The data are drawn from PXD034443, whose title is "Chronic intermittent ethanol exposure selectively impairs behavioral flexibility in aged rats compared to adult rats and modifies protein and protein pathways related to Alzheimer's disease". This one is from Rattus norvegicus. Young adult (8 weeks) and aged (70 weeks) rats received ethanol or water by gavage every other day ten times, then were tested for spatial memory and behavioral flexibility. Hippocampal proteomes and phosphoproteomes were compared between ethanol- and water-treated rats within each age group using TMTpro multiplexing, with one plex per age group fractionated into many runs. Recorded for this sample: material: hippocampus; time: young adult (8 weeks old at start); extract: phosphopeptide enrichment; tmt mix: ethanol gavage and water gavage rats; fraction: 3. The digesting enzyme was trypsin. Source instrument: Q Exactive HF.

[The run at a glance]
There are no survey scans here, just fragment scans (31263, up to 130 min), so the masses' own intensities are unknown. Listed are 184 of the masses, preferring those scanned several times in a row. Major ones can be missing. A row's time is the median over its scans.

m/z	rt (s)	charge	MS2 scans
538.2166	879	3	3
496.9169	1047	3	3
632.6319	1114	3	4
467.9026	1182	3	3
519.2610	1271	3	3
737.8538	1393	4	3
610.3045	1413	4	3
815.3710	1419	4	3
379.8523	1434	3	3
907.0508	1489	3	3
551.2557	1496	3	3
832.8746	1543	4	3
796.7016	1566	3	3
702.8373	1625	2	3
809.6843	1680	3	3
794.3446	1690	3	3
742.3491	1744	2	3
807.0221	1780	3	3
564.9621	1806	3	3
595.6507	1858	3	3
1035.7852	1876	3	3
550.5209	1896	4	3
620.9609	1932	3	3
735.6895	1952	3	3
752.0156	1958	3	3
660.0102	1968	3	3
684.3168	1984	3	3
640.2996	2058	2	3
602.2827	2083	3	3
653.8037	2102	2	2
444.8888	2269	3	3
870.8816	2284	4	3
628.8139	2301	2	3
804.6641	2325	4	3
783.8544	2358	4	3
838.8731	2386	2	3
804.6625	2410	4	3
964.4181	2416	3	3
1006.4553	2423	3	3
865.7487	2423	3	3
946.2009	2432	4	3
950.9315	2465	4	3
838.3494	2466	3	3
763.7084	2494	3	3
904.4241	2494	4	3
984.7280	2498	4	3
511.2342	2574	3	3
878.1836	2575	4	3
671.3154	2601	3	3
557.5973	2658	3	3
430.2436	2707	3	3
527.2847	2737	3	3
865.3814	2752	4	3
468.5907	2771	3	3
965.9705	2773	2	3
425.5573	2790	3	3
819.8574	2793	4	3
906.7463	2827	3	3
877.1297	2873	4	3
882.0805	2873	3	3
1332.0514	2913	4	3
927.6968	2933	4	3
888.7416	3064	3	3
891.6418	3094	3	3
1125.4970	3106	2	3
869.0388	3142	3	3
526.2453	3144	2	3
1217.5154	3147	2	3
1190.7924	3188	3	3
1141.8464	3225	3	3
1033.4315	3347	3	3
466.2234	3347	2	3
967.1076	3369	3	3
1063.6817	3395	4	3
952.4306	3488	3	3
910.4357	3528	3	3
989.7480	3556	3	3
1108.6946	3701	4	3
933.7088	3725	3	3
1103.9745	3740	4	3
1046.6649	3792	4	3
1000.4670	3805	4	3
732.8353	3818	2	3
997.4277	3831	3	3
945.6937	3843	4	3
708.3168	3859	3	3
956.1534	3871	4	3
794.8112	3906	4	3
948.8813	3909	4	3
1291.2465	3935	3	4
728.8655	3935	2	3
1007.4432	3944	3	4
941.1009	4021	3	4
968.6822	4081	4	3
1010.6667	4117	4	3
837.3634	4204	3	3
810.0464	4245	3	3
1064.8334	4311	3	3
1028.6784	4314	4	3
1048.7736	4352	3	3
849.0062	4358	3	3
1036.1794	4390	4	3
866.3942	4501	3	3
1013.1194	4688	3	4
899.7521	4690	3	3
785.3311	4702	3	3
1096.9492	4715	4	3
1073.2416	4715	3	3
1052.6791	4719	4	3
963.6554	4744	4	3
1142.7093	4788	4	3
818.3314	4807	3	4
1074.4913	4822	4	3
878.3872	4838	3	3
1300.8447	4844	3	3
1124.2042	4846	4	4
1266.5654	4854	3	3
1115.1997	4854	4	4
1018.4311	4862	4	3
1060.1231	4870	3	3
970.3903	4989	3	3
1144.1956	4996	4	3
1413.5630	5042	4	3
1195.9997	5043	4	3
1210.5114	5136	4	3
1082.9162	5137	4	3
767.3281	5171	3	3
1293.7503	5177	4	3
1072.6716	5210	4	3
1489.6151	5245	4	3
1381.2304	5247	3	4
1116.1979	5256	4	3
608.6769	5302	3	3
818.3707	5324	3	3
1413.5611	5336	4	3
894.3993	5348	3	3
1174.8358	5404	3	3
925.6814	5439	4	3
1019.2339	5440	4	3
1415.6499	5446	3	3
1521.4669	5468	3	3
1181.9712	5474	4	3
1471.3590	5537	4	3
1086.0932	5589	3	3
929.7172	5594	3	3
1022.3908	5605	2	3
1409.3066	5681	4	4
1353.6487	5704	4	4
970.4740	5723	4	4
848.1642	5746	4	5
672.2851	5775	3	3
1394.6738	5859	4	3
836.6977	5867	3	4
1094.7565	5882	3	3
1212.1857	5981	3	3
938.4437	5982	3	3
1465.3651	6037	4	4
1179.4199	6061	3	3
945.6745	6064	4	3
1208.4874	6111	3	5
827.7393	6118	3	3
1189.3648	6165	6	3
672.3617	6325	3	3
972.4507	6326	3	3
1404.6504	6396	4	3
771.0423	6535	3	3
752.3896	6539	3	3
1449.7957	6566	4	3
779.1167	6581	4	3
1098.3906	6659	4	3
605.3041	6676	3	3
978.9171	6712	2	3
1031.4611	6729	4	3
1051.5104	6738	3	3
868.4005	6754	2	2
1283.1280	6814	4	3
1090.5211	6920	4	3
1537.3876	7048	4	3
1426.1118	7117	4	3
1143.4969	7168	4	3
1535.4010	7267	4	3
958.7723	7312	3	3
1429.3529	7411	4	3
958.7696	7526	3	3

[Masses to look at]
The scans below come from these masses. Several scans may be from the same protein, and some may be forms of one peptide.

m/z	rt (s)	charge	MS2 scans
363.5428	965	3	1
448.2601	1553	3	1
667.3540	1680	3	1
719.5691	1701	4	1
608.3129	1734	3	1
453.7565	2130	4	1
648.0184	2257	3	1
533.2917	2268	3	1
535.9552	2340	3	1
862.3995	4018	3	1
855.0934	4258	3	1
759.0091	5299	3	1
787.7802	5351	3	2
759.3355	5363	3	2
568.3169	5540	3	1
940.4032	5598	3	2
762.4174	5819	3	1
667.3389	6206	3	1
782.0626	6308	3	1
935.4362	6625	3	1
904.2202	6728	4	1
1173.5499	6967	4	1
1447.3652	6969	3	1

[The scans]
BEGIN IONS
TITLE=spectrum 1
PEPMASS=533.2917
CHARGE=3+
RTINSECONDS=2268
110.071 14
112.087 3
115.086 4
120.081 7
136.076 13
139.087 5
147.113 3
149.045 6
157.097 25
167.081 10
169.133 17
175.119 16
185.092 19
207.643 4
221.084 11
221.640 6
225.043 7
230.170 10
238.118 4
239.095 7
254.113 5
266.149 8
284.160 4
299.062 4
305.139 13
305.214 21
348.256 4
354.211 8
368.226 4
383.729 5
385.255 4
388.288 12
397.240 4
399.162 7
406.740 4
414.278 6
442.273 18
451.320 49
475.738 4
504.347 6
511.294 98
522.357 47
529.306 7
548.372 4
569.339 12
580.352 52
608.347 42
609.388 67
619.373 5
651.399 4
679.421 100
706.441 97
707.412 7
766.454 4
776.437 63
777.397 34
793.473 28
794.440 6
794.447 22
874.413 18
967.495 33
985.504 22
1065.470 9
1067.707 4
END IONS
Interpreted peaks: y1 = 451.32 | y2 = 522.36 | y3 = 609.39 | y4 = 706.44 | y5 = 793.47 | y5++ = 397.24 | b1 = 442.27 | b1++ = 221.64 | b2++ = 305.14 | y2-H2O = 504.35 | b2-H3PO4 = 511.29 | b3-H3PO4 = 608.35 | b4-H3PO4 = 707.41 | b4-H3PO4++ = 354.21 | b5-H3PO4 = 794.45 | b5-H2O = 874.41 | a1 = 414.28 | internal-SP-CO = 157.10 | internal-SP-H2O = 167.08 | internal-SP = 185.09 | internal-PVS-H2O = 266.15 | internal-PVS = 284.16 | imm(H) = 110.07 | whole tag = 305.21
Top hit: [TMTpro]-HS[Phospho]PVSPSAK[TMTpro], probability 99%

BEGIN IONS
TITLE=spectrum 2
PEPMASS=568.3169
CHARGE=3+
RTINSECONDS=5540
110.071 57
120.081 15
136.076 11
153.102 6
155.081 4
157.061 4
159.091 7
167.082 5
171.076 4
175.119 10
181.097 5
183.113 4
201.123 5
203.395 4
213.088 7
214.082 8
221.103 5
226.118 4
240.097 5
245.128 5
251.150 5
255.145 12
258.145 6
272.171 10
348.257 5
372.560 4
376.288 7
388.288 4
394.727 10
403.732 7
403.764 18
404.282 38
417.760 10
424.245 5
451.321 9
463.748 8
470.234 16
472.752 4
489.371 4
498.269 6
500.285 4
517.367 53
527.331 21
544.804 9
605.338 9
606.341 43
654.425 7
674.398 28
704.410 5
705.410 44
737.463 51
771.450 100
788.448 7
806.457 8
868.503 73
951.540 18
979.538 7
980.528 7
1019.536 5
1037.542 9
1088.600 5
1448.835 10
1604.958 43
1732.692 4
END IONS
Interpreted peaks: y1 = 175.12 | y2 = 272.17 | y5 = 527.33 | y6 = 674.40 | y7 = 771.45 | y8 = 868.50 | b1 = 404.28 | b2 = 517.37 | b3 = 654.43 | y2-NH3 = 255.15 | y9-H3PO4 = 951.54 | y10-H3PO4 = 1088.60 | y10-H3PO4++ = 544.80 | b4-H3PO4 = 737.46 | b5-H3PO4++ = 417.76 | a1 = 376.29 | a2 = 489.37 | internal-PF = 245.13 | internal-LH = 251.15 | internal-PPFGV = 498.27 | internal-PFGVV = 500.29 | imm(H) = 110.07 | imm(F) = 120.08
Top hit: [TMTpro]-VLHT[Phospho]PPFGVVPR, probability 99%

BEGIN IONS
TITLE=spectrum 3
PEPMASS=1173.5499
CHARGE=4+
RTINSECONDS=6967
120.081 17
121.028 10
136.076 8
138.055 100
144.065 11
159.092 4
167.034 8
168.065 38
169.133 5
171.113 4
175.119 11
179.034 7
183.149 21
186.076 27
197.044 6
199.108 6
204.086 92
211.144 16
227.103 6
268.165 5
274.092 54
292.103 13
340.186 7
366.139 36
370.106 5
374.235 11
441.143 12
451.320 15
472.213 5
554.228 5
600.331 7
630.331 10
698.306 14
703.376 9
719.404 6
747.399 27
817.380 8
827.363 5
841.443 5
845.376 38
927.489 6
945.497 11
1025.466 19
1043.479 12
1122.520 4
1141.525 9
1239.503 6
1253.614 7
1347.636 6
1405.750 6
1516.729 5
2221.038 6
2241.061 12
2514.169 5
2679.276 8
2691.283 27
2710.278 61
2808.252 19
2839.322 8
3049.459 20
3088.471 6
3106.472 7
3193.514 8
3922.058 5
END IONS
Interpreted peaks: y1 = 175.12 | y5 = 630.33 | y10 = 1239.50 | y26 = 2808.25 | b1 = 472.21 | b3 = 698.31 | b4 = 845.38 | b6 = 1043.48 | b8 = 1253.61 | y10-H3PO4 = 1141.53 | y21-H3PO4 = 2241.06 | y24-H3PO4 = 2514.17 | y26-H3PO4 = 2710.28 | y27-H3PO4 = 2839.32 | y29-H3PO4 = 3049.46 | y30-H3PO4 = 3106.47 | y31-H3PO4 = 3193.51 | b3-H3PO4 = 600.33 | b4-H3PO4 = 747.40 | b4-H2O = 827.36 | b6-H3PO4 = 945.50 | b6-H2O = 1025.47 | b7-H2O = 1122.52 | a4 = 817.38 | internal-GPL = 268.17 | internal-PLE = 340.19 | imm(F) = 120.08
Top hit: [TMTpro]-S[Phospho]PEFPTPLFSGPLEPVASDSVLSEGSPLTEPEESS[Phospho]PSRDR, probability 60%; [TMTpro]-S[Phospho]PEFPTPLFSGPLEPVASDSVLSEGSPLTEPEES[Phospho]SPSRDR, probability 25%; something else, probability 15%
Positional isomers that this scan does not fully resolve.

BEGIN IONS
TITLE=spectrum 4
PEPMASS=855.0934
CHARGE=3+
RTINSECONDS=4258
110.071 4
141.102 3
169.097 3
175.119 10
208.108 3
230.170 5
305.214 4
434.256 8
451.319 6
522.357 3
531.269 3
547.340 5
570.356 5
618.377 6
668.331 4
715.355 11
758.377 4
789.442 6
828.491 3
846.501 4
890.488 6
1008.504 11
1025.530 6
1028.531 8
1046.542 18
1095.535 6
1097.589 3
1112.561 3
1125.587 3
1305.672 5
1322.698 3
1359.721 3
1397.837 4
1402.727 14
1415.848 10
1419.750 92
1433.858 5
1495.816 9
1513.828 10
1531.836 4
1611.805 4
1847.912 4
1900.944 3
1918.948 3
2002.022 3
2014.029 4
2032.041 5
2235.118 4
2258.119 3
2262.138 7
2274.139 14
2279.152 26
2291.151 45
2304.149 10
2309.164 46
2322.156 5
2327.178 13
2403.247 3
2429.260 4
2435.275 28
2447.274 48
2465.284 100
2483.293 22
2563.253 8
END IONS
Interpreted peaks: y1 = 175.12 | y4 = 531.27 | y6 = 715.36 | y9 = 1025.53 | y10 = 1112.56 | y12 = 1322.70 | y13 = 1419.75 | b1 = 434.26 | b2 = 547.34 | b3 = 618.38 | b5 = 789.44 | b6 = 890.49 | y9-NH3 = 1008.50 | y10-NH3 = 1095.54 | y12-NH3 = 1305.67 | y13-NH3 = 1402.73 | y18-H3PO4 = 1847.91 | y19-H3PO4 = 1918.95 | b8-H3PO4 = 1046.54 | precursor = 2563.25 | whole tag = 305.21
Top hit: [TMTpro]-ELAGNTSS[Phospho]PPLSPGRPSPMQR, probability 75%; [TMTpro]-ELAGNTS[Phospho]SPPLSPGRPSPMQR, probability 20%
Positional isomers that this scan does not fully resolve.

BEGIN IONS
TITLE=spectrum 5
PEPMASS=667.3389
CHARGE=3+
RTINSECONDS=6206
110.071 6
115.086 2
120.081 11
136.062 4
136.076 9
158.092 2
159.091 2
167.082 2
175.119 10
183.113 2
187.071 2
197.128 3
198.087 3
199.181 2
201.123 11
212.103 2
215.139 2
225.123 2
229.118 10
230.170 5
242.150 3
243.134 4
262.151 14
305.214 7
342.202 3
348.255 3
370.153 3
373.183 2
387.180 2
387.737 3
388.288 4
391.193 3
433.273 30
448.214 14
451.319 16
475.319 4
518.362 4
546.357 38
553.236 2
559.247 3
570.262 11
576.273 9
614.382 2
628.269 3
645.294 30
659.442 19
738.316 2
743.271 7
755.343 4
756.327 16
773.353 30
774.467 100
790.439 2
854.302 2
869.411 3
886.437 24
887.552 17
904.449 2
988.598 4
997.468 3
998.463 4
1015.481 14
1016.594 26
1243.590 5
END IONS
Interpreted peaks: y1 = 175.12 | y2 = 262.15 | y3 = 391.19 | y4 = 448.21 | y5 = 576.27 | y6 = 743.27 | b1 = 433.27 | b2 = 546.36 | b3 = 659.44 | b4 = 774.47 | b5 = 887.55 | b6 = 1016.59 | y1-NH3 = 158.09 | y3-H2O = 373.18 | y5-NH3 = 559.25 | y6-H3PO4 = 645.29 | y7-H3PO4 = 773.35 | y7-NH3 = 854.30 | y7-H3PO4++ = 387.18 | y8-H3PO4 = 886.44 | y9-H3PO4 = 1015.48 | y11-H3PO4 = 1243.59 | a2 = 518.36 | a6 = 988.60 | internal-GE = 187.07 | internal-LD-CO = 201.12 | internal-LE-CO = 215.14 | internal-LE-H2O = 225.12 | internal-LD = 229.12 | internal-LQ = 242.15 | internal-LE = 243.13 | internal-LLD = 342.20 | whole tag = 305.21
Top hit: [TMTpro]-QLLDLELQS[Phospho]QGESR, probability 99%

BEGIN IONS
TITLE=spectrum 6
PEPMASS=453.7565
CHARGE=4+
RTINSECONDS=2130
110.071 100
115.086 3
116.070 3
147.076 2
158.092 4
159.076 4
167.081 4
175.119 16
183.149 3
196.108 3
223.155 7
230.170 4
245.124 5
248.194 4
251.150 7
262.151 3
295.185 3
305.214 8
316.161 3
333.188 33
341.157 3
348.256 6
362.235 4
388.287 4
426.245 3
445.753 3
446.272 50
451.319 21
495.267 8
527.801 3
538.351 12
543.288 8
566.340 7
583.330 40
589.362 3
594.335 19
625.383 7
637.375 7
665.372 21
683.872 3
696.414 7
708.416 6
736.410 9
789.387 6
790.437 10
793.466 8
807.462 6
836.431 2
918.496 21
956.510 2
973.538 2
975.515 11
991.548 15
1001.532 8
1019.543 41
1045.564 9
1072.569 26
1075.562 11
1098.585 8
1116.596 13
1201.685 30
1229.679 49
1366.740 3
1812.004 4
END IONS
Interpreted peaks: y1 = 175.12 | y2 = 262.15 | y3 = 333.19 | y4 = 446.27 | y5 = 583.33 | y6 = 696.41 | y7 = 793.47 | b4 = 790.44 | b5 = 918.50 | b6 = 1019.54 | b7 = 1116.60 | b8 = 1229.68 | b9 = 1366.74 | b9++ = 683.87 | y1-NH3 = 158.09 | y2-NH3 = 245.12 | y3-NH3 = 316.16 | b6-H2O = 1001.53 | b7-H2O = 1098.59 | a1 = 348.26 | a6 = 991.55 | a8 = 1201.69 | precursor = 1812.00 | internal-AS = 159.08 | internal-LH-CO = 223.16 | internal-LH = 251.15 | imm(H) = 110.07 | whole tag = 305.21
Top hit: [TMTpro]-AREEQTPLHIASR, probability 99%

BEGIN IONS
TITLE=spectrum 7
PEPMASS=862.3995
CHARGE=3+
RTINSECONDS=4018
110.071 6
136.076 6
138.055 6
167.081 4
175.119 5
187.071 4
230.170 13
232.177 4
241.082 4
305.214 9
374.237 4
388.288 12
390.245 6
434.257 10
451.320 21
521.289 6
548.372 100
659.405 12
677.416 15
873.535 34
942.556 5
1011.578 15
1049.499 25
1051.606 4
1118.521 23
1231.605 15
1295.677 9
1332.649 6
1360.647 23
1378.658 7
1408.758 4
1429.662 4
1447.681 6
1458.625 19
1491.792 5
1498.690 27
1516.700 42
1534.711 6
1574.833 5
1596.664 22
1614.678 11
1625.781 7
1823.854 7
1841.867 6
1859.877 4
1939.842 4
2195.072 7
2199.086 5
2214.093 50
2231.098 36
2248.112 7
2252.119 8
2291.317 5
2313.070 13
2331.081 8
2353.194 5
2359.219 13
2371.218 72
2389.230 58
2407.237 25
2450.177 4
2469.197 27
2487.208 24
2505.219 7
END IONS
Interpreted peaks: y1 = 451.32 | y2 = 548.37 | y3 = 677.42 | y5 = 873.54 | b1 = 434.26 | b2 = 521.29 | b6 = 1049.50 | b9 = 1378.66 | y3-H2O = 659.41 | y6-H3PO4 = 942.56 | b7-H2O = 1118.52 | b8-H2O = 1231.61 | b9-H2O = 1360.65 | b10-H3PO4 = 1447.68 | b11-H3PO4 = 1614.68 | b14-H3PO4 = 1939.84 | whole tag = 305.21
Top hit: [TMTpro]-ESPC[Carbamidomethyl]RDSLES[Phospho]S[Phospho]PVEPK[TMTpro], probability 60%; [TMTpro]-ESPC[Carbamidomethyl]RDS[Phospho]LESS[Phospho]PVEPK[TMTpro], probability 35%
Positional isomers that this scan does not fully resolve.

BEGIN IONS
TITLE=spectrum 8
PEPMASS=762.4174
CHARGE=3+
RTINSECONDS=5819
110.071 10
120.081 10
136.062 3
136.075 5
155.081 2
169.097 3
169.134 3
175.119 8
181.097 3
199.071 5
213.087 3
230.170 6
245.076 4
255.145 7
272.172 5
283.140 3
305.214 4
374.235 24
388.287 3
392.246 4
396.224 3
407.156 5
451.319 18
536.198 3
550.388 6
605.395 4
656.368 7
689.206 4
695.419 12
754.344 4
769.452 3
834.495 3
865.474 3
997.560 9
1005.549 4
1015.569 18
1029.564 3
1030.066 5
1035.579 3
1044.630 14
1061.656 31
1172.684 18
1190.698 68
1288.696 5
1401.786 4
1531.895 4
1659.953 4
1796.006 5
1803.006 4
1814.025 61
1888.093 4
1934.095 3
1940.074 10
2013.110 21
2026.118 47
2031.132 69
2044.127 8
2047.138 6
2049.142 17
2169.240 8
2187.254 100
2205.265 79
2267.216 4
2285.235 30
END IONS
Interpreted peaks: y1 = 175.12 | y2 = 272.17 | y6 = 695.42 | y9 = 1061.66 | y10 = 1190.70 | y13 = 1531.90 | y14 = 1659.95 | y16 = 1814.03 | b4 = 754.34 | y2-NH3 = 255.15 | y7-NH3 = 834.50 | y9-NH3 = 1044.63 | y10-H2O = 1172.68 | y11-NH3 = 1288.70 | y12-NH3 = 1401.79 | y16-H2O = 1796.01 | b4-H3PO4 = 656.37 | b5-H3PO4 = 769.45 | b7-H3PO4 = 997.56 | b14-H3PO4 = 1803.01 | precursor = 2285.24 | internal-PGQ = 283.14 | internal-PGQI = 396.22 | whole tag = 305.21
Top hit: [TMTpro]-S[Phospho]PGQIIDEPIRPVNIPR, probability 99%

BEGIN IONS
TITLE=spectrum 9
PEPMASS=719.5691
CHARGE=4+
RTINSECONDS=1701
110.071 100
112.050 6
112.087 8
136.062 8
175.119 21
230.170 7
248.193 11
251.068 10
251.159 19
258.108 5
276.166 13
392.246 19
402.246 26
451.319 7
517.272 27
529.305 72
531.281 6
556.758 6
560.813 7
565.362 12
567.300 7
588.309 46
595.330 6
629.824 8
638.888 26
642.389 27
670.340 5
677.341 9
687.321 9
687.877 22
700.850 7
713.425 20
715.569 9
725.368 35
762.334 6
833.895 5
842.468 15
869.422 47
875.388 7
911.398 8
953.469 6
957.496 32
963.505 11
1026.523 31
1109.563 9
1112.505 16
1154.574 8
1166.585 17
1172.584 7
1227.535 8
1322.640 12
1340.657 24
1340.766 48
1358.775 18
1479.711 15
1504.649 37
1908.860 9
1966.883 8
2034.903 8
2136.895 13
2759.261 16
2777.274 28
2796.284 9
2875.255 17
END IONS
Interpreted peaks: y1 = 175.12 | y3 = 402.25 | y4 = 517.27 | y5 = 588.31 | y6 = 725.37 | y8 = 869.42 | y11 = 1112.51 | y11++ = 556.76 | y12 = 1227.54 | b1 = 392.25 | b2 = 529.31 | b3 = 642.39 | b4 = 713.43 | b5 = 842.47 | b6 = 957.50 | b8 = 1172.58 | y15-H3PO4 = 1504.65 | b7-H2O = 1026.52 | b8-H2O = 1154.57 | b11-H3PO4 = 1479.71 | b16-H3PO4 = 1908.86 | precursor = 2875.26 | imm(H) = 110.07 | imm(R-NH3) = 112.09
Top hit: [TMTpro]-SHLAEDSQTHS[Phospho]ADGADGSHADLNR, probability 80%; [TMTpro]-SHLAEDSQT[Phospho]HSADGADGSHADLNR, probability 15%
Positional isomers that this scan does not fully resolve.

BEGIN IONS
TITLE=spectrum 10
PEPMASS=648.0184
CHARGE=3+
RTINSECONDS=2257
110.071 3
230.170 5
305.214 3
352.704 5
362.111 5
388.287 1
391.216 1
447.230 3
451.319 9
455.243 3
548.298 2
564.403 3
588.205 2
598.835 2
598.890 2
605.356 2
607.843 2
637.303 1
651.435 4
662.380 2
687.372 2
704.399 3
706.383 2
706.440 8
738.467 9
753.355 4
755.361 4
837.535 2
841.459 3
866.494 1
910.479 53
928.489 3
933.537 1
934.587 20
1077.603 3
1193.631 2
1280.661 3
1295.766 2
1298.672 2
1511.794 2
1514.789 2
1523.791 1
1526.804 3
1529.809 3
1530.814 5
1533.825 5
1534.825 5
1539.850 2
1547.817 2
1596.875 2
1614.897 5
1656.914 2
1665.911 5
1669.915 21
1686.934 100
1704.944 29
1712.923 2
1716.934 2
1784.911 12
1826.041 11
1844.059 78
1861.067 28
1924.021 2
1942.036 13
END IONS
Interpreted peaks: y1 = 451.32 | y2 = 564.40 | y3 = 651.44 | y4 = 738.47 | y5 = 837.54 | y6 = 934.59 | y10 = 1523.79 | b2 = 548.30 | b3 = 704.40 | b3++ = 352.70 | b4 = 841.46 | b3-NH3 = 687.37 | b5-H3PO4 = 910.48 | b8-H3PO4 = 1193.63 | b8-H2O++ = 637.30 | b9-H3PO4 = 1280.66 | precursor = 1942.04 | imm(H) = 110.07 | whole tag = 305.21
Top hit: [TMTpro]-NERHS[Phospho]PVSSIK[TMTpro], probability 99%

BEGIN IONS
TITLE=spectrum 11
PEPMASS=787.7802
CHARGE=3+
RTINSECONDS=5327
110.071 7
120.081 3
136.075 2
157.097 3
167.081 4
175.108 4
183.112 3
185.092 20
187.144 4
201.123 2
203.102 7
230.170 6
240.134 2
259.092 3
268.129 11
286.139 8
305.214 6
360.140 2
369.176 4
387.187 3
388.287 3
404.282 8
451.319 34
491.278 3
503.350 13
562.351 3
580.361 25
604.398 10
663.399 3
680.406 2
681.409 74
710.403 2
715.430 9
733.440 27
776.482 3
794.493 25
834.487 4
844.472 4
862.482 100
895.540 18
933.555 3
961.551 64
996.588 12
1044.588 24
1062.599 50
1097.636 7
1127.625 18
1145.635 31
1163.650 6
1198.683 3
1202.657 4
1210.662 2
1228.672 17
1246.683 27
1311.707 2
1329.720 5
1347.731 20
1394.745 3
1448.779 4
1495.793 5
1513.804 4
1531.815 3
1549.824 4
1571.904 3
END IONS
Interpreted peaks: y1 = 451.32 | y2 = 580.36 | y3 = 681.41 | y4 = 794.49 | y5 = 895.54 | y6 = 996.59 | y7 = 1097.64 | y8 = 1198.68 | b1 = 404.28 | b2 = 503.35 | b3 = 604.40 | b4 = 733.44 | b5 = 862.48 | b6 = 961.55 | b7 = 1062.60 | b8 = 1163.65 | y2-H2O = 562.35 | y3-H2O = 663.40 | y4-H2O = 776.48 | b4-H2O = 715.43 | b5-H2O = 844.47 | b7-H2O = 1044.59 | b8-H2O = 1145.64 | b9-H2O = 1246.68 | b10-H2O = 1347.73 | b11-H2O = 1448.78 | b12-H2O = 1549.82 | a5 = 834.49 | a6 = 933.56 | internal-TT-CO = 175.11 | internal-VT-H2O = 183.11 | internal-TT-H2O = 185.09 | internal-VT = 201.12 | internal-TT = 203.10 | internal-EE = 259.09 | internal-TEE = 360.14 | whole tag = 305.21
Top hit: [TMTpro]-VVTEEVTTTTTTITEK[TMTpro], probability 99%

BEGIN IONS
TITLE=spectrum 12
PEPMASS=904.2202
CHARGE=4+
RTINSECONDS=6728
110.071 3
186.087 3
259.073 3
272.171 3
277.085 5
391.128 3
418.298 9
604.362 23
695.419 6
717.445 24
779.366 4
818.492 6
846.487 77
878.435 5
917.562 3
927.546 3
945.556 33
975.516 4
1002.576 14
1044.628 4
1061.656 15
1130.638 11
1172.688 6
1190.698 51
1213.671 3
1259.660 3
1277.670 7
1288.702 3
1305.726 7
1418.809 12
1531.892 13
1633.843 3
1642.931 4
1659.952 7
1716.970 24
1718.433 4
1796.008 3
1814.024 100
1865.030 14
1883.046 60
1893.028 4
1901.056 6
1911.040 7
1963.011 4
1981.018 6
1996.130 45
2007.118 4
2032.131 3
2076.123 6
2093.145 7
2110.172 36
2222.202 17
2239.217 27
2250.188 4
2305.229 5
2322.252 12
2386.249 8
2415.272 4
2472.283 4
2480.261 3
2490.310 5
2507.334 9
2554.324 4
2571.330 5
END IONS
Relative to scan 8, the neutral mass is about 1328.62 Da heavier. The peaks in common include scan 8's y2, y6, y9, y10, y13, y14 and y16.
Interpreted peaks: y2 = 272.17 | y6 = 695.42 | y9 = 1061.66 | y10 = 1190.70 | y11 = 1305.73 | y12 = 1418.81 | y13 = 1531.89 | y14 = 1659.95 | y15 = 1716.97 | y16 = 1814.02 | y17 = 1981.02 | b1 = 418.30 | b3 = 604.36 | b4 = 717.45 | b5 = 846.49 | b6 = 945.56 | b7 = 1002.58 | b8 = 1130.64 | b9 = 1277.67 | b12 = 1633.84 | y9-NH3 = 1044.63 | y10-H2O = 1172.69 | y11-NH3 = 1288.70 | y14-NH3 = 1642.93 | y16-H2O = 1796.01 | y17-H3PO4 = 1883.05 | y17-H2O = 1963.01 | y18-H3PO4 = 1996.13 | y19-H3PO4 = 2110.17 | y20-H3PO4 = 2239.22 | y21-H3PO4 = 2386.25 | y23-H3PO4 = 2571.33 | b6-H2O = 927.55 | b9-CH4SO = 1213.67 | b9-H2O = 1259.66 | a5 = 818.49 | a6 = 917.56 | internal-GQ = 186.09 | internal-M[Oxidation]E-H2O = 259.07 | internal-M[Oxidation]E = 277.09 | internal-M[Oxidation]EN = 391.13
Top hit: [TMTpro]-IGELEVGQM[Oxidation]ENIS[Phospho]PGQIIDEPIRPVNIPR, probability 99%

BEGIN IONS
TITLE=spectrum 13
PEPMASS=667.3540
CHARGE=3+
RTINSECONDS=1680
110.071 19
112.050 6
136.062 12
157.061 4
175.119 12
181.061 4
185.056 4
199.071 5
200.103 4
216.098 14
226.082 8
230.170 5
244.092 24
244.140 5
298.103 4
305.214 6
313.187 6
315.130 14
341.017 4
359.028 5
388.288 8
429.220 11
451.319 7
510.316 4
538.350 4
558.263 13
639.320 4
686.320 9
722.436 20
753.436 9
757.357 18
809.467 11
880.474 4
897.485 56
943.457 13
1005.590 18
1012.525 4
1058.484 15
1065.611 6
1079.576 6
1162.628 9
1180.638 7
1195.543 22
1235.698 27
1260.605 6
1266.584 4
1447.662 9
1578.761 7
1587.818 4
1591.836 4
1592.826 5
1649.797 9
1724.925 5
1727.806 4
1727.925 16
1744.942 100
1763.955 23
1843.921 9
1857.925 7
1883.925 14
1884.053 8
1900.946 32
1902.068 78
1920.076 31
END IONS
Interpreted peaks: y1 = 451.32 | y2 = 538.35 | y4 = 722.44 | y5 = 809.47 | y7 = 1005.59 | b5-H3PO4 = 897.49 | b8-H3PO4 = 1180.64 | b8-H2O = 1260.61 | imm(H) = 110.07 | whole tag = 305.21
Top hit: [TMTpro]-TERHS[Phospho]PVSPSSK[TMTpro], probability 85%; something else, probability 15%

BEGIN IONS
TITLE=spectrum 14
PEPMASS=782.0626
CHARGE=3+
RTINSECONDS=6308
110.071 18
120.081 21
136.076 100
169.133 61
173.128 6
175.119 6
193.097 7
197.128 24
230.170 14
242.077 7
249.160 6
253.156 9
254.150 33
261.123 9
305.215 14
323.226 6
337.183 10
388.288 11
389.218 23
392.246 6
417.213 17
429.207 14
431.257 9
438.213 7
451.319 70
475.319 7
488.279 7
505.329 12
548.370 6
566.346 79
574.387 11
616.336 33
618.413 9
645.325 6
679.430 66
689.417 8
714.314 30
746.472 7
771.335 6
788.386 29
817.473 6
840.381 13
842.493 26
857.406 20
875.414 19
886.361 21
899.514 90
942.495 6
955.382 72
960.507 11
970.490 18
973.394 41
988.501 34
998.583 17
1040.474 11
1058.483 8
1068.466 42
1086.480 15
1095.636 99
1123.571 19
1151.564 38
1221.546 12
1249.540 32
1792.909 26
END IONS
Interpreted peaks: y1 = 451.32 | y2 = 566.35 | y3 = 679.43 | y4 = 842.49 | y5 = 899.51 | y6 = 998.58 | y7 = 1095.64 | b4 = 714.31 | b5 = 771.34 | b6 = 886.36 | b7 = 973.39 | b8 = 1086.48 | b9 = 1249.54 | b2-H3PO4 = 431.26 | b3-H3PO4 = 488.28 | b4-H3PO4 = 616.34 | b6-H3PO4 = 788.39 | b7-H3PO4 = 875.41 | b7-H2O = 955.38 | b8-H3PO4 = 988.50 | b8-H2O = 1068.47 | b9-H3PO4 = 1151.56 | a8 = 1058.48 | a9 = 1221.55 | internal-PV-CO = 169.13 | internal-PV = 197.13 | internal-PVG = 254.15 | internal-YP = 261.12 | internal-YPVG = 417.21 | internal-PVGYLD = 645.33 | imm(Y) = 136.08 | whole tag = 305.22
Top hit: [TMTpro]-GS[Phospho]GQGDSLYPVGYLDK[TMTpro], probability 99%

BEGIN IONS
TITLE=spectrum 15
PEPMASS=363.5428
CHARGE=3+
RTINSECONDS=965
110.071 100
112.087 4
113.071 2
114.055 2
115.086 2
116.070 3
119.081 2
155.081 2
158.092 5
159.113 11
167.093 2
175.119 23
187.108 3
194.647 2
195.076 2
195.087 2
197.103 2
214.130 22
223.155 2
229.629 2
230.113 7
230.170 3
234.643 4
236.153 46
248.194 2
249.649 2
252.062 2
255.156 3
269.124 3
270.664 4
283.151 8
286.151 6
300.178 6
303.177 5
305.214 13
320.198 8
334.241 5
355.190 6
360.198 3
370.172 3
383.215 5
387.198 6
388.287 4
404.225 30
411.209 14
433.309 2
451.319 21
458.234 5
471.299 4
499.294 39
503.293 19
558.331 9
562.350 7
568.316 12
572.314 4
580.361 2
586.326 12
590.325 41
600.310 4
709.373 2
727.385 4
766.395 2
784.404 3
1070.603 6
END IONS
Interpreted peaks: y1 = 175.12 | y2 = 303.18 | y3 = 404.23 | y4 = 503.29 | y5 = 590.33 | y6 = 727.39 | b2 = 499.29 | b3 = 586.33 | y1-NH3 = 158.09 | y2-NH3 = 286.15 | y3-NH3 = 387.20 | y5-H2O = 572.31 | y6-H2O = 709.37 | y6-H2O++ = 355.19 | b3-H2O = 568.32 | a1 = 334.24 | a2 = 471.30 | a3 = 558.33 | internal-SV-CO = 159.11 | internal-SV = 187.11 | internal-TQ = 230.11 | imm(H) = 110.07 | imm(R-NH3) = 112.09 | whole tag = 305.21
Top hit: [TMTpro]-GHSVTQR, probability 99%

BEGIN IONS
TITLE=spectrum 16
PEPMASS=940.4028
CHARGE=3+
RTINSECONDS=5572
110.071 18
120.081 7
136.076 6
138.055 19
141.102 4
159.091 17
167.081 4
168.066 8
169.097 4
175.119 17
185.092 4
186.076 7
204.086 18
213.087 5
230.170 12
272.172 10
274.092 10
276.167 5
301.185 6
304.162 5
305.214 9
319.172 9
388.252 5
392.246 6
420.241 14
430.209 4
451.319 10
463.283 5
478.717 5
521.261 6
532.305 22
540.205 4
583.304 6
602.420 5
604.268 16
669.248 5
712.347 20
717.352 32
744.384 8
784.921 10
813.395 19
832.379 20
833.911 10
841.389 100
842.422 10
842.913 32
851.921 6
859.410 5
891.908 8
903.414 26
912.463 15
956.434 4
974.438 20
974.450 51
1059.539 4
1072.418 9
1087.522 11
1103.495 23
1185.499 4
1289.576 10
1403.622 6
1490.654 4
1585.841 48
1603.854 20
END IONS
Interpreted peaks: y1 = 175.12 | y2 = 304.16 | y5 = 604.27 | y6 = 717.35 | y7 = 832.38 | y8 = 903.41 | y9 = 974.45 | y10 = 1103.50 | y11 = 1289.58 | y12 = 1403.62 | y13 = 1490.65 | b1 = 392.25 | b2 = 463.28 | b7 = 1072.42 | b8 = 1185.50 | y9-H2O = 956.43 | b3-H3PO4 = 532.31 | b5-H3PO4 = 744.38 | b6-H3PO4 = 859.41 | b7-H3PO4 = 974.44 | b8-H3PO4 = 1087.52 | imm(W) = 159.09 | whole tag = 305.21
Top hit: [TMTpro]-SAS[Phospho]PDDDLGSSNWEAADLGNEER, probability 99%

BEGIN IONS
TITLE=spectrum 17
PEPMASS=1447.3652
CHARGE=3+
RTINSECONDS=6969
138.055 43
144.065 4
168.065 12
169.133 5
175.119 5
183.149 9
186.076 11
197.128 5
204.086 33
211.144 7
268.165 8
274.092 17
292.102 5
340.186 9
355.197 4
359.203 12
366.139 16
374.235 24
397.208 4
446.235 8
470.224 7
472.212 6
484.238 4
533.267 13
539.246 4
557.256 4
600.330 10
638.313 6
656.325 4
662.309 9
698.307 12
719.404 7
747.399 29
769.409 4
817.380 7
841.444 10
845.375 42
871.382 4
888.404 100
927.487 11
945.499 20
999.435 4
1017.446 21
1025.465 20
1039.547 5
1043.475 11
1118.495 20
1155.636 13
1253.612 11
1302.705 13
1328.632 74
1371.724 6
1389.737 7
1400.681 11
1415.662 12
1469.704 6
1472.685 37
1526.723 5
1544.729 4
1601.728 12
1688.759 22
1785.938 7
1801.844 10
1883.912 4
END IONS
Interpreted peaks: y1 = 175.12 | y3 = 359.20 | y4 = 446.24 | y5 = 533.27 | y6 = 662.31 | y8 = 888.40 | y9 = 1017.45 | y10 = 1118.50 | y12 = 1328.63 | y13 = 1415.66 | y14 = 1472.69 | y15 = 1601.73 | y16 = 1688.76 | y17 = 1801.84 | b1 = 472.21 | b3 = 698.31 | b4 = 845.38 | b6 = 1043.48 | b8 = 1253.61 | b9 = 1400.68 | b11 = 1544.73 | b14 = 1883.91 | y8-NH3 = 871.38 | y9-H2O = 999.44 | b3-H3PO4 = 600.33 | b4-H3PO4 = 747.40 | b6-H3PO4 = 945.50 | b6-H2O = 1025.47 | b8-H3PO4 = 1155.64 | b9-H3PO4 = 1302.71 | b10-H3PO4 = 1389.74 | b10-H2O = 1469.70 | b11-H2O = 1526.72 | b14-H3PO4 = 1785.94 | a4 = 817.38 | internal-PV-CO = 169.13 | internal-PL-CO = 183.15 | internal-PV = 197.13 | internal-PL = 211.14 | internal-GPL = 268.17 | internal-PLE = 340.19 | internal-SGPL = 355.20 | internal-GPLE = 397.21 | internal-PVASD = 470.22 | internal-PVASDS = 557.26
Top hit: [TMTpro]-S[Phospho]PEFPTPLFSGPLEPVASDSVLSEGSPLTEPEESSPSR, probability 99%

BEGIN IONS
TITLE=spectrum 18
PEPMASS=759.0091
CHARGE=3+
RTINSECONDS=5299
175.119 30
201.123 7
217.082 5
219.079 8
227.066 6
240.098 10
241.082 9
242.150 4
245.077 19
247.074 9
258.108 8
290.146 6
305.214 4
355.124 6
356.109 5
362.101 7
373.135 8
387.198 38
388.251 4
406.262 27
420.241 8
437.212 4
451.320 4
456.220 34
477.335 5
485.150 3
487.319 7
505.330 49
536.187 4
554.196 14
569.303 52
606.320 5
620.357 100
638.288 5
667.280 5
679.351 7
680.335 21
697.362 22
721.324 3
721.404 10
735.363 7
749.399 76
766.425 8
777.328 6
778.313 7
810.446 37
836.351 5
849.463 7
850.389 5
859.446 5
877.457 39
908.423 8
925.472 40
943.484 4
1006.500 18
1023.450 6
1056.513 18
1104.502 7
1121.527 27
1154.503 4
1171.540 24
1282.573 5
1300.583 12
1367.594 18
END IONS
Interpreted peaks: y1 = 175.12 | y2 = 290.15 | y3 = 387.20 | y4 = 554.20 | y5 = 667.28 | y7 = 908.42 | y8 = 1023.45 | b1 = 406.26 | b2 = 505.33 | b3 = 620.36 | b4 = 749.40 | b5 = 877.46 | b6 = 1006.50 | b7 = 1121.53 | b9 = 1367.59 | y4-H3PO4 = 456.22 | y4-H2O = 536.19 | y5-H3PO4 = 569.30 | y6-H3PO4 = 697.36 | y6-H2O = 777.33 | y6-NH3 = 778.31 | y7-H3PO4 = 810.45 | y8-H3PO4 = 925.47 | y9-H3PO4 = 1056.51 | y10-H3PO4 = 1171.54 | y11-H3PO4 = 1300.58 | b2-H2O = 487.32 | b5-H2O = 859.45 | b7-NH3 = 1104.50 | a2 = 477.34 | a4 = 721.40 | a5 = 849.46 | internal-DE-CO = 217.08 | internal-DM-CO = 219.08 | internal-DE-H2O = 227.07 | internal-EQ-H2O = 240.10 | internal-LQ = 242.15 | internal-DE = 245.08 | internal-DM = 247.07 | internal-EQ = 258.11 | internal-DEQ-H2O = 355.12 | internal-DMD = 362.10 | internal-DEQ = 373.14 | whole tag = 305.21
Top hit: [TMTpro]-TVDEQEDMDLQIS[Phospho]PDR, probability 99%

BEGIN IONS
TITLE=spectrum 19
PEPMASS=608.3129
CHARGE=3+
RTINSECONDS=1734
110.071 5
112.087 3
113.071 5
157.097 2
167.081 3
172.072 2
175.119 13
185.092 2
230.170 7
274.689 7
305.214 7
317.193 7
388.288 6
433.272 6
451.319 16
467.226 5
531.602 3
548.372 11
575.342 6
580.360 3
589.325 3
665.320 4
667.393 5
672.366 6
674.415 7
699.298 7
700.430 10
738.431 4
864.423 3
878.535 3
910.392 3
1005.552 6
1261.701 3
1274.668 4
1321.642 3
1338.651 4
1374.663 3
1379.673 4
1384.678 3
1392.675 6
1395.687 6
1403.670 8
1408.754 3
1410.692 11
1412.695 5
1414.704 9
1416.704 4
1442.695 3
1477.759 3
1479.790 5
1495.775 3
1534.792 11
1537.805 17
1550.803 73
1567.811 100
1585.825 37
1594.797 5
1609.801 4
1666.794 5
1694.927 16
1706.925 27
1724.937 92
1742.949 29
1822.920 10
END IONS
Interpreted peaks: y1 = 175.12 | y3 = 317.19 | y5 = 878.54 | b1 = 433.27 | b3-H3PO4 = 589.33 | b7-H3PO4 = 1408.75 | b8-H3PO4 = 1479.79 | b9-H3PO4 = 1550.80 | precursor = 1822.92 | imm(R-NH3) = 112.09 | whole tag = 305.21
Top hit: [TMTpro]-QS[Phospho]SEEK[TMTpro]EAAR, probability 65%; [TMTpro]-QSS[Phospho]EEK[TMTpro]EAAR, probability 35%
Positional isomers that this scan does not fully resolve.

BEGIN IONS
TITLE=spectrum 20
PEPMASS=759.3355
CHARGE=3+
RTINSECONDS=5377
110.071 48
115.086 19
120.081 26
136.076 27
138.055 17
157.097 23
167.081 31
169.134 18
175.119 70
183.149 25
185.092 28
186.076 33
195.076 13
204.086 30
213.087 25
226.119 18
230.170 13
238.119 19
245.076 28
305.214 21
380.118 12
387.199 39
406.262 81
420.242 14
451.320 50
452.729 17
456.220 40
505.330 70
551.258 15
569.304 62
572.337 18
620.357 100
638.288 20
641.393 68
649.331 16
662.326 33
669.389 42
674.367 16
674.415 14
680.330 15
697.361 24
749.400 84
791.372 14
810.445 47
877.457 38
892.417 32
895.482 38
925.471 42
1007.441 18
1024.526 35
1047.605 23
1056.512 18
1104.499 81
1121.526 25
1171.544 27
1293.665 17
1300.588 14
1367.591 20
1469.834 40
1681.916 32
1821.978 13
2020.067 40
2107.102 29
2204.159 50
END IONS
Interpreted peaks: y1 = 175.12 | y3 = 387.20 | b1 = 406.26 | b2 = 505.33 | b3 = 620.36 | b4 = 749.40 | b5 = 877.46 | b7 = 1121.53 | b9 = 1367.59 | y4-H3PO4 = 456.22 | y5-H3PO4 = 569.30 | y6-H3PO4 = 697.36 | y7-H3PO4 = 810.45 | y8-H3PO4 = 925.47 | y9-H3PO4 = 1056.51 | y10-H3PO4 = 1171.54 | y11-H3PO4 = 1300.59 | b7-NH3 = 1104.50 | internal-PD-CO = 185.09 | internal-PD = 213.09 | internal-DE = 245.08 | whole tag = 305.21
Top hit: [TMTpro]-TVDEQEDMDLQIS[Phospho]PDR isolated at M+1, probability 90%

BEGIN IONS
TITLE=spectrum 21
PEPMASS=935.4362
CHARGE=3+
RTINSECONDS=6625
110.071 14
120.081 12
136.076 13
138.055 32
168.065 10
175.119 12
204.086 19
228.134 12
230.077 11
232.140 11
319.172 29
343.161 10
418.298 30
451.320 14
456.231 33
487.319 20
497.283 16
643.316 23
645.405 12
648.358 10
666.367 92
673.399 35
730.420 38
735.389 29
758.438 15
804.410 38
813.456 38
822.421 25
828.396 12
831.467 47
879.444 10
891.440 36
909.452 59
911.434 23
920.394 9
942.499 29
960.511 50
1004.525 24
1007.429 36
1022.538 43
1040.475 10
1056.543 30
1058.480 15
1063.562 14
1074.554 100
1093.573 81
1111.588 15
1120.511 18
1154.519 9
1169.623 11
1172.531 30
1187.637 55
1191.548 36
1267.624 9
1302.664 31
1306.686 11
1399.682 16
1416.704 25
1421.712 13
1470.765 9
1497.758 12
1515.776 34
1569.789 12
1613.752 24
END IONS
Interpreted peaks: y1 = 175.12 | y2 = 232.14 | y3 = 319.17 | y4 = 456.23 | y6 = 666.37 | y8 = 920.39 | y9 = 1007.43 | y10 = 1120.51 | y11 = 1191.55 | b1 = 418.30 | b4 = 828.40 | b6 = 1058.48 | b7 = 1172.53 | b11 = 1613.75 | y6-H2O = 648.36 | y7-H3PO4 = 735.39 | y8-H3PO4 = 822.42 | y9-H3PO4 = 909.45 | y10-H3PO4 = 1022.54 | y11-H3PO4 = 1093.57 | y13-H3PO4 = 1306.69 | y14-H3PO4 = 1421.71 | b2-H3PO4 = 487.32 | b3-H3PO4 = 673.40 | b4-H3PO4 = 730.42 | b5-H3PO4 = 831.47 | b5-H2O = 911.43 | b6-H3PO4 = 960.51 | b6-H2O = 1040.48 | b7-H3PO4 = 1074.55 | b7-H2O = 1154.52 | b8-H3PO4 = 1187.64 | b9-H3PO4 = 1302.66 | b10-H3PO4 = 1416.70 | b11-H3PO4 = 1515.78 | internal-NL = 228.13 | internal-DN = 230.08 | internal-NLD = 343.16 | imm(H) = 110.07
Top hit: [TMTpro]-LS[Phospho]WGTENLDNVALSSS[Phospho]PIHSGR, probability 98%

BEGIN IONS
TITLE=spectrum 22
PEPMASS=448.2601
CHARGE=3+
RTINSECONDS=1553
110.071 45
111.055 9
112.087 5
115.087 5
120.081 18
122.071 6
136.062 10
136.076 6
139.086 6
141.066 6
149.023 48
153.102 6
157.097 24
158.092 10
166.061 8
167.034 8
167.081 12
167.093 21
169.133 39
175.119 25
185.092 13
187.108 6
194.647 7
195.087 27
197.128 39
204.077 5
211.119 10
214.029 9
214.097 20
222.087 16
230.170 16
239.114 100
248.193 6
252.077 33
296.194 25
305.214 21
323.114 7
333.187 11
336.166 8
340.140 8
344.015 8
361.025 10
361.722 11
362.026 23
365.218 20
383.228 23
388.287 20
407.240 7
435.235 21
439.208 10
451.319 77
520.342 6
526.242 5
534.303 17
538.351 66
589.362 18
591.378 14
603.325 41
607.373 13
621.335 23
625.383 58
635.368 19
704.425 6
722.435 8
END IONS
Interpreted peaks: y1 = 451.32 | y2 = 538.35 | y3 = 625.38 | y4 = 722.44 | y4++ = 361.72 | b2 = 239.11 | b3 = 336.17 | b4 = 435.24 | b5 = 534.30 | b6 = 621.34 | y2-H2O = 520.34 | y3-H2O = 607.37 | y4-H2O = 704.43 | b2-H2O++ = 111.06 | b6-H2O = 603.33 | a2 = 211.12 | a4 = 407.24 | internal-SP-CO = 157.10 | internal-SP-H2O = 167.08 | internal-PV-CO = 169.13 | internal-SP = 185.09 | internal-VS = 187.11 | internal-PV = 197.13 | internal-PVV = 296.19 | internal-PVVS = 383.23 | imm(H) = 110.07 | whole tag = 305.21
Top hit: THPVVSPSSK[TMTpro], probability 99%

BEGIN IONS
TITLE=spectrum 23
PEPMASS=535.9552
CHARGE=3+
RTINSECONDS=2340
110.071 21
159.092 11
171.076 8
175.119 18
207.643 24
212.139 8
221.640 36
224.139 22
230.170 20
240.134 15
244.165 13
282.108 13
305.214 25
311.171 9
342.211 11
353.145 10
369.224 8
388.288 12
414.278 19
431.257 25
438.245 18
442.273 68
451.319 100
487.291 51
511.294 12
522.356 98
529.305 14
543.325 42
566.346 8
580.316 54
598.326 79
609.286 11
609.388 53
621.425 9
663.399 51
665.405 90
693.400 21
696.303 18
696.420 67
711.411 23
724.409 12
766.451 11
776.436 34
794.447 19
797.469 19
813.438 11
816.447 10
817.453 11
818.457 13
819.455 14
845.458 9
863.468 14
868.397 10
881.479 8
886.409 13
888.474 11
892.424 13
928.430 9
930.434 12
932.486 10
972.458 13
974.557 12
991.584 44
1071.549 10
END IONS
Interpreted peaks: y1 = 451.32 | y2 = 522.36 | y3 = 609.39 | y4 = 696.42 | y5 = 797.47 | b1 = 442.27 | b1++ = 221.64 | b2 = 529.31 | b3 = 696.30 | b2-H2O = 511.29 | b3-H3PO4 = 598.33 | b4-H3PO4 = 711.41 | b5-H2O = 892.42 | a1 = 414.28 | imm(H) = 110.07 | whole tag = 305.21
Top hit: [TMTpro]-HSS[Phospho]LTSSAK[TMTpro], probability 95%

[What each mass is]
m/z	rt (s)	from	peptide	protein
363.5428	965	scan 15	[TMTpro]-GHSVTQR	Ank2
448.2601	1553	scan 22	THPVVSPSSK[TMTpro]	Ank2
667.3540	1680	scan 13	[TMTpro]-TERHS[Phospho]PVSPSSK[TMTpro]	Ank2
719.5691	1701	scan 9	[TMTpro]-SHLAEDSQTHS[Phospho]ADGADGSHADLNR (site uncertain)	Ank2
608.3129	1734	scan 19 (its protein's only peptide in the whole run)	[TMTpro]-QS[Phospho]SEEK[TMTpro]EAAR (site uncertain)	Gnaz (rests on one peptide)
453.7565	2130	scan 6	[TMTpro]-AREEQTPLHIASR	Ank2
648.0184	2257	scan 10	[TMTpro]-NERHS[Phospho]PVSSIK[TMTpro]	Ank2
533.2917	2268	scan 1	[TMTpro]-HS[Phospho]PVSPSAK[TMTpro]	Ank2
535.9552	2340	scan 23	[TMTpro]-HSS[Phospho]LTSSAK[TMTpro]	Ank2
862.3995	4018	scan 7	[TMTpro]-ESPC[Carbamidomethyl]RDSLES[Phospho]S[Phospho]PVEPK[TMTpro] (site uncertain)	Ank2
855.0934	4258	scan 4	[TMTpro]-ELAGNTSS[Phospho]PPLSPGRPSPMQR (site uncertain)	Bcl11a
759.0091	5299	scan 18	[TMTpro]-TVDEQEDMDLQIS[Phospho]PDR	Ank2
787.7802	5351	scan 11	[TMTpro]-VVTEEVTTTTTTITEK[TMTpro]	Ank2
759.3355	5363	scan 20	[TMTpro]-TVDEQEDMDLQIS[Phospho]PDR isolated at M+1	Ank2
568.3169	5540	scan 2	[TMTpro]-VLHT[Phospho]PPFGVVPR	Bcl11a
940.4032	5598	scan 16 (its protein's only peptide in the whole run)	[TMTpro]-SAS[Phospho]PDDDLGSSNWEAADLGNEER	C1h11orf58 (rests on one peptide)
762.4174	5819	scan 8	[TMTpro]-S[Phospho]PGQIIDEPIRPVNIPR	Myo5a
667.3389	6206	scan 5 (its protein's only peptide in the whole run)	[TMTpro]-QLLDLELQS[Phospho]QGESR	Csad (rests on one peptide)
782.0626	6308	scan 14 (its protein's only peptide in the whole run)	[TMTpro]-GS[Phospho]GQGDSLYPVGYLDK[TMTpro]	Emc4 (rests on one peptide)
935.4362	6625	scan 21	[TMTpro]-LS[Phospho]WGTENLDNVALSSS[Phospho]PIHSGR	Ank2
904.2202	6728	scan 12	[TMTpro]-IGELEVGQM[Oxidation]ENIS[Phospho]PGQIIDEPIRPVNIPR	Myo5a
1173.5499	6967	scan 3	[TMTpro]-S[Phospho]PEFPTPLFSGPLEPVASDSVLSEGSPLTEPEESS[Phospho]PSRDR (site uncertain)	Srpk2
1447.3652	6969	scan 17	[TMTpro]-S[Phospho]PEFPTPLFSGPLEPVASDSVLSEGSPLTEPEESSPSR	Srpk2

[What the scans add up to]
- Scans 1, 6, 7, 9, 10, 11, 13, 15, 18, 20, 21, 22 and 23: 12 peptides of Ankyrin 2 (Ank2, F1M9N9). These scans cover residues 473-485, 794-809, 926-947, 1796-1805, 1815-1835, 1839-1847, 1871-1881, 2018-2024, 2108-2123, 2450-2465 and 2729-2752 of its 3928 residues.
- Scans 2 and 4: 2 peptides of BCL11 transcription factor A (Bcl11a, A0A0G2K4M7). These scans cover residues 321-341 and 795-806 of its 827 residues.
- Scans 3 and 17: 2 peptides of non-specific serine/threonine protein kinase (Srpk2, A0A8I5ZPE5). These scans cover residues 480-519 of its 718 residues.
- Scans 8 and 12: 2 peptides of Unconventional myosin-Va (Myo5a, Q9QYF3). These scans cover residues 1413-1441 of its 1828 residues.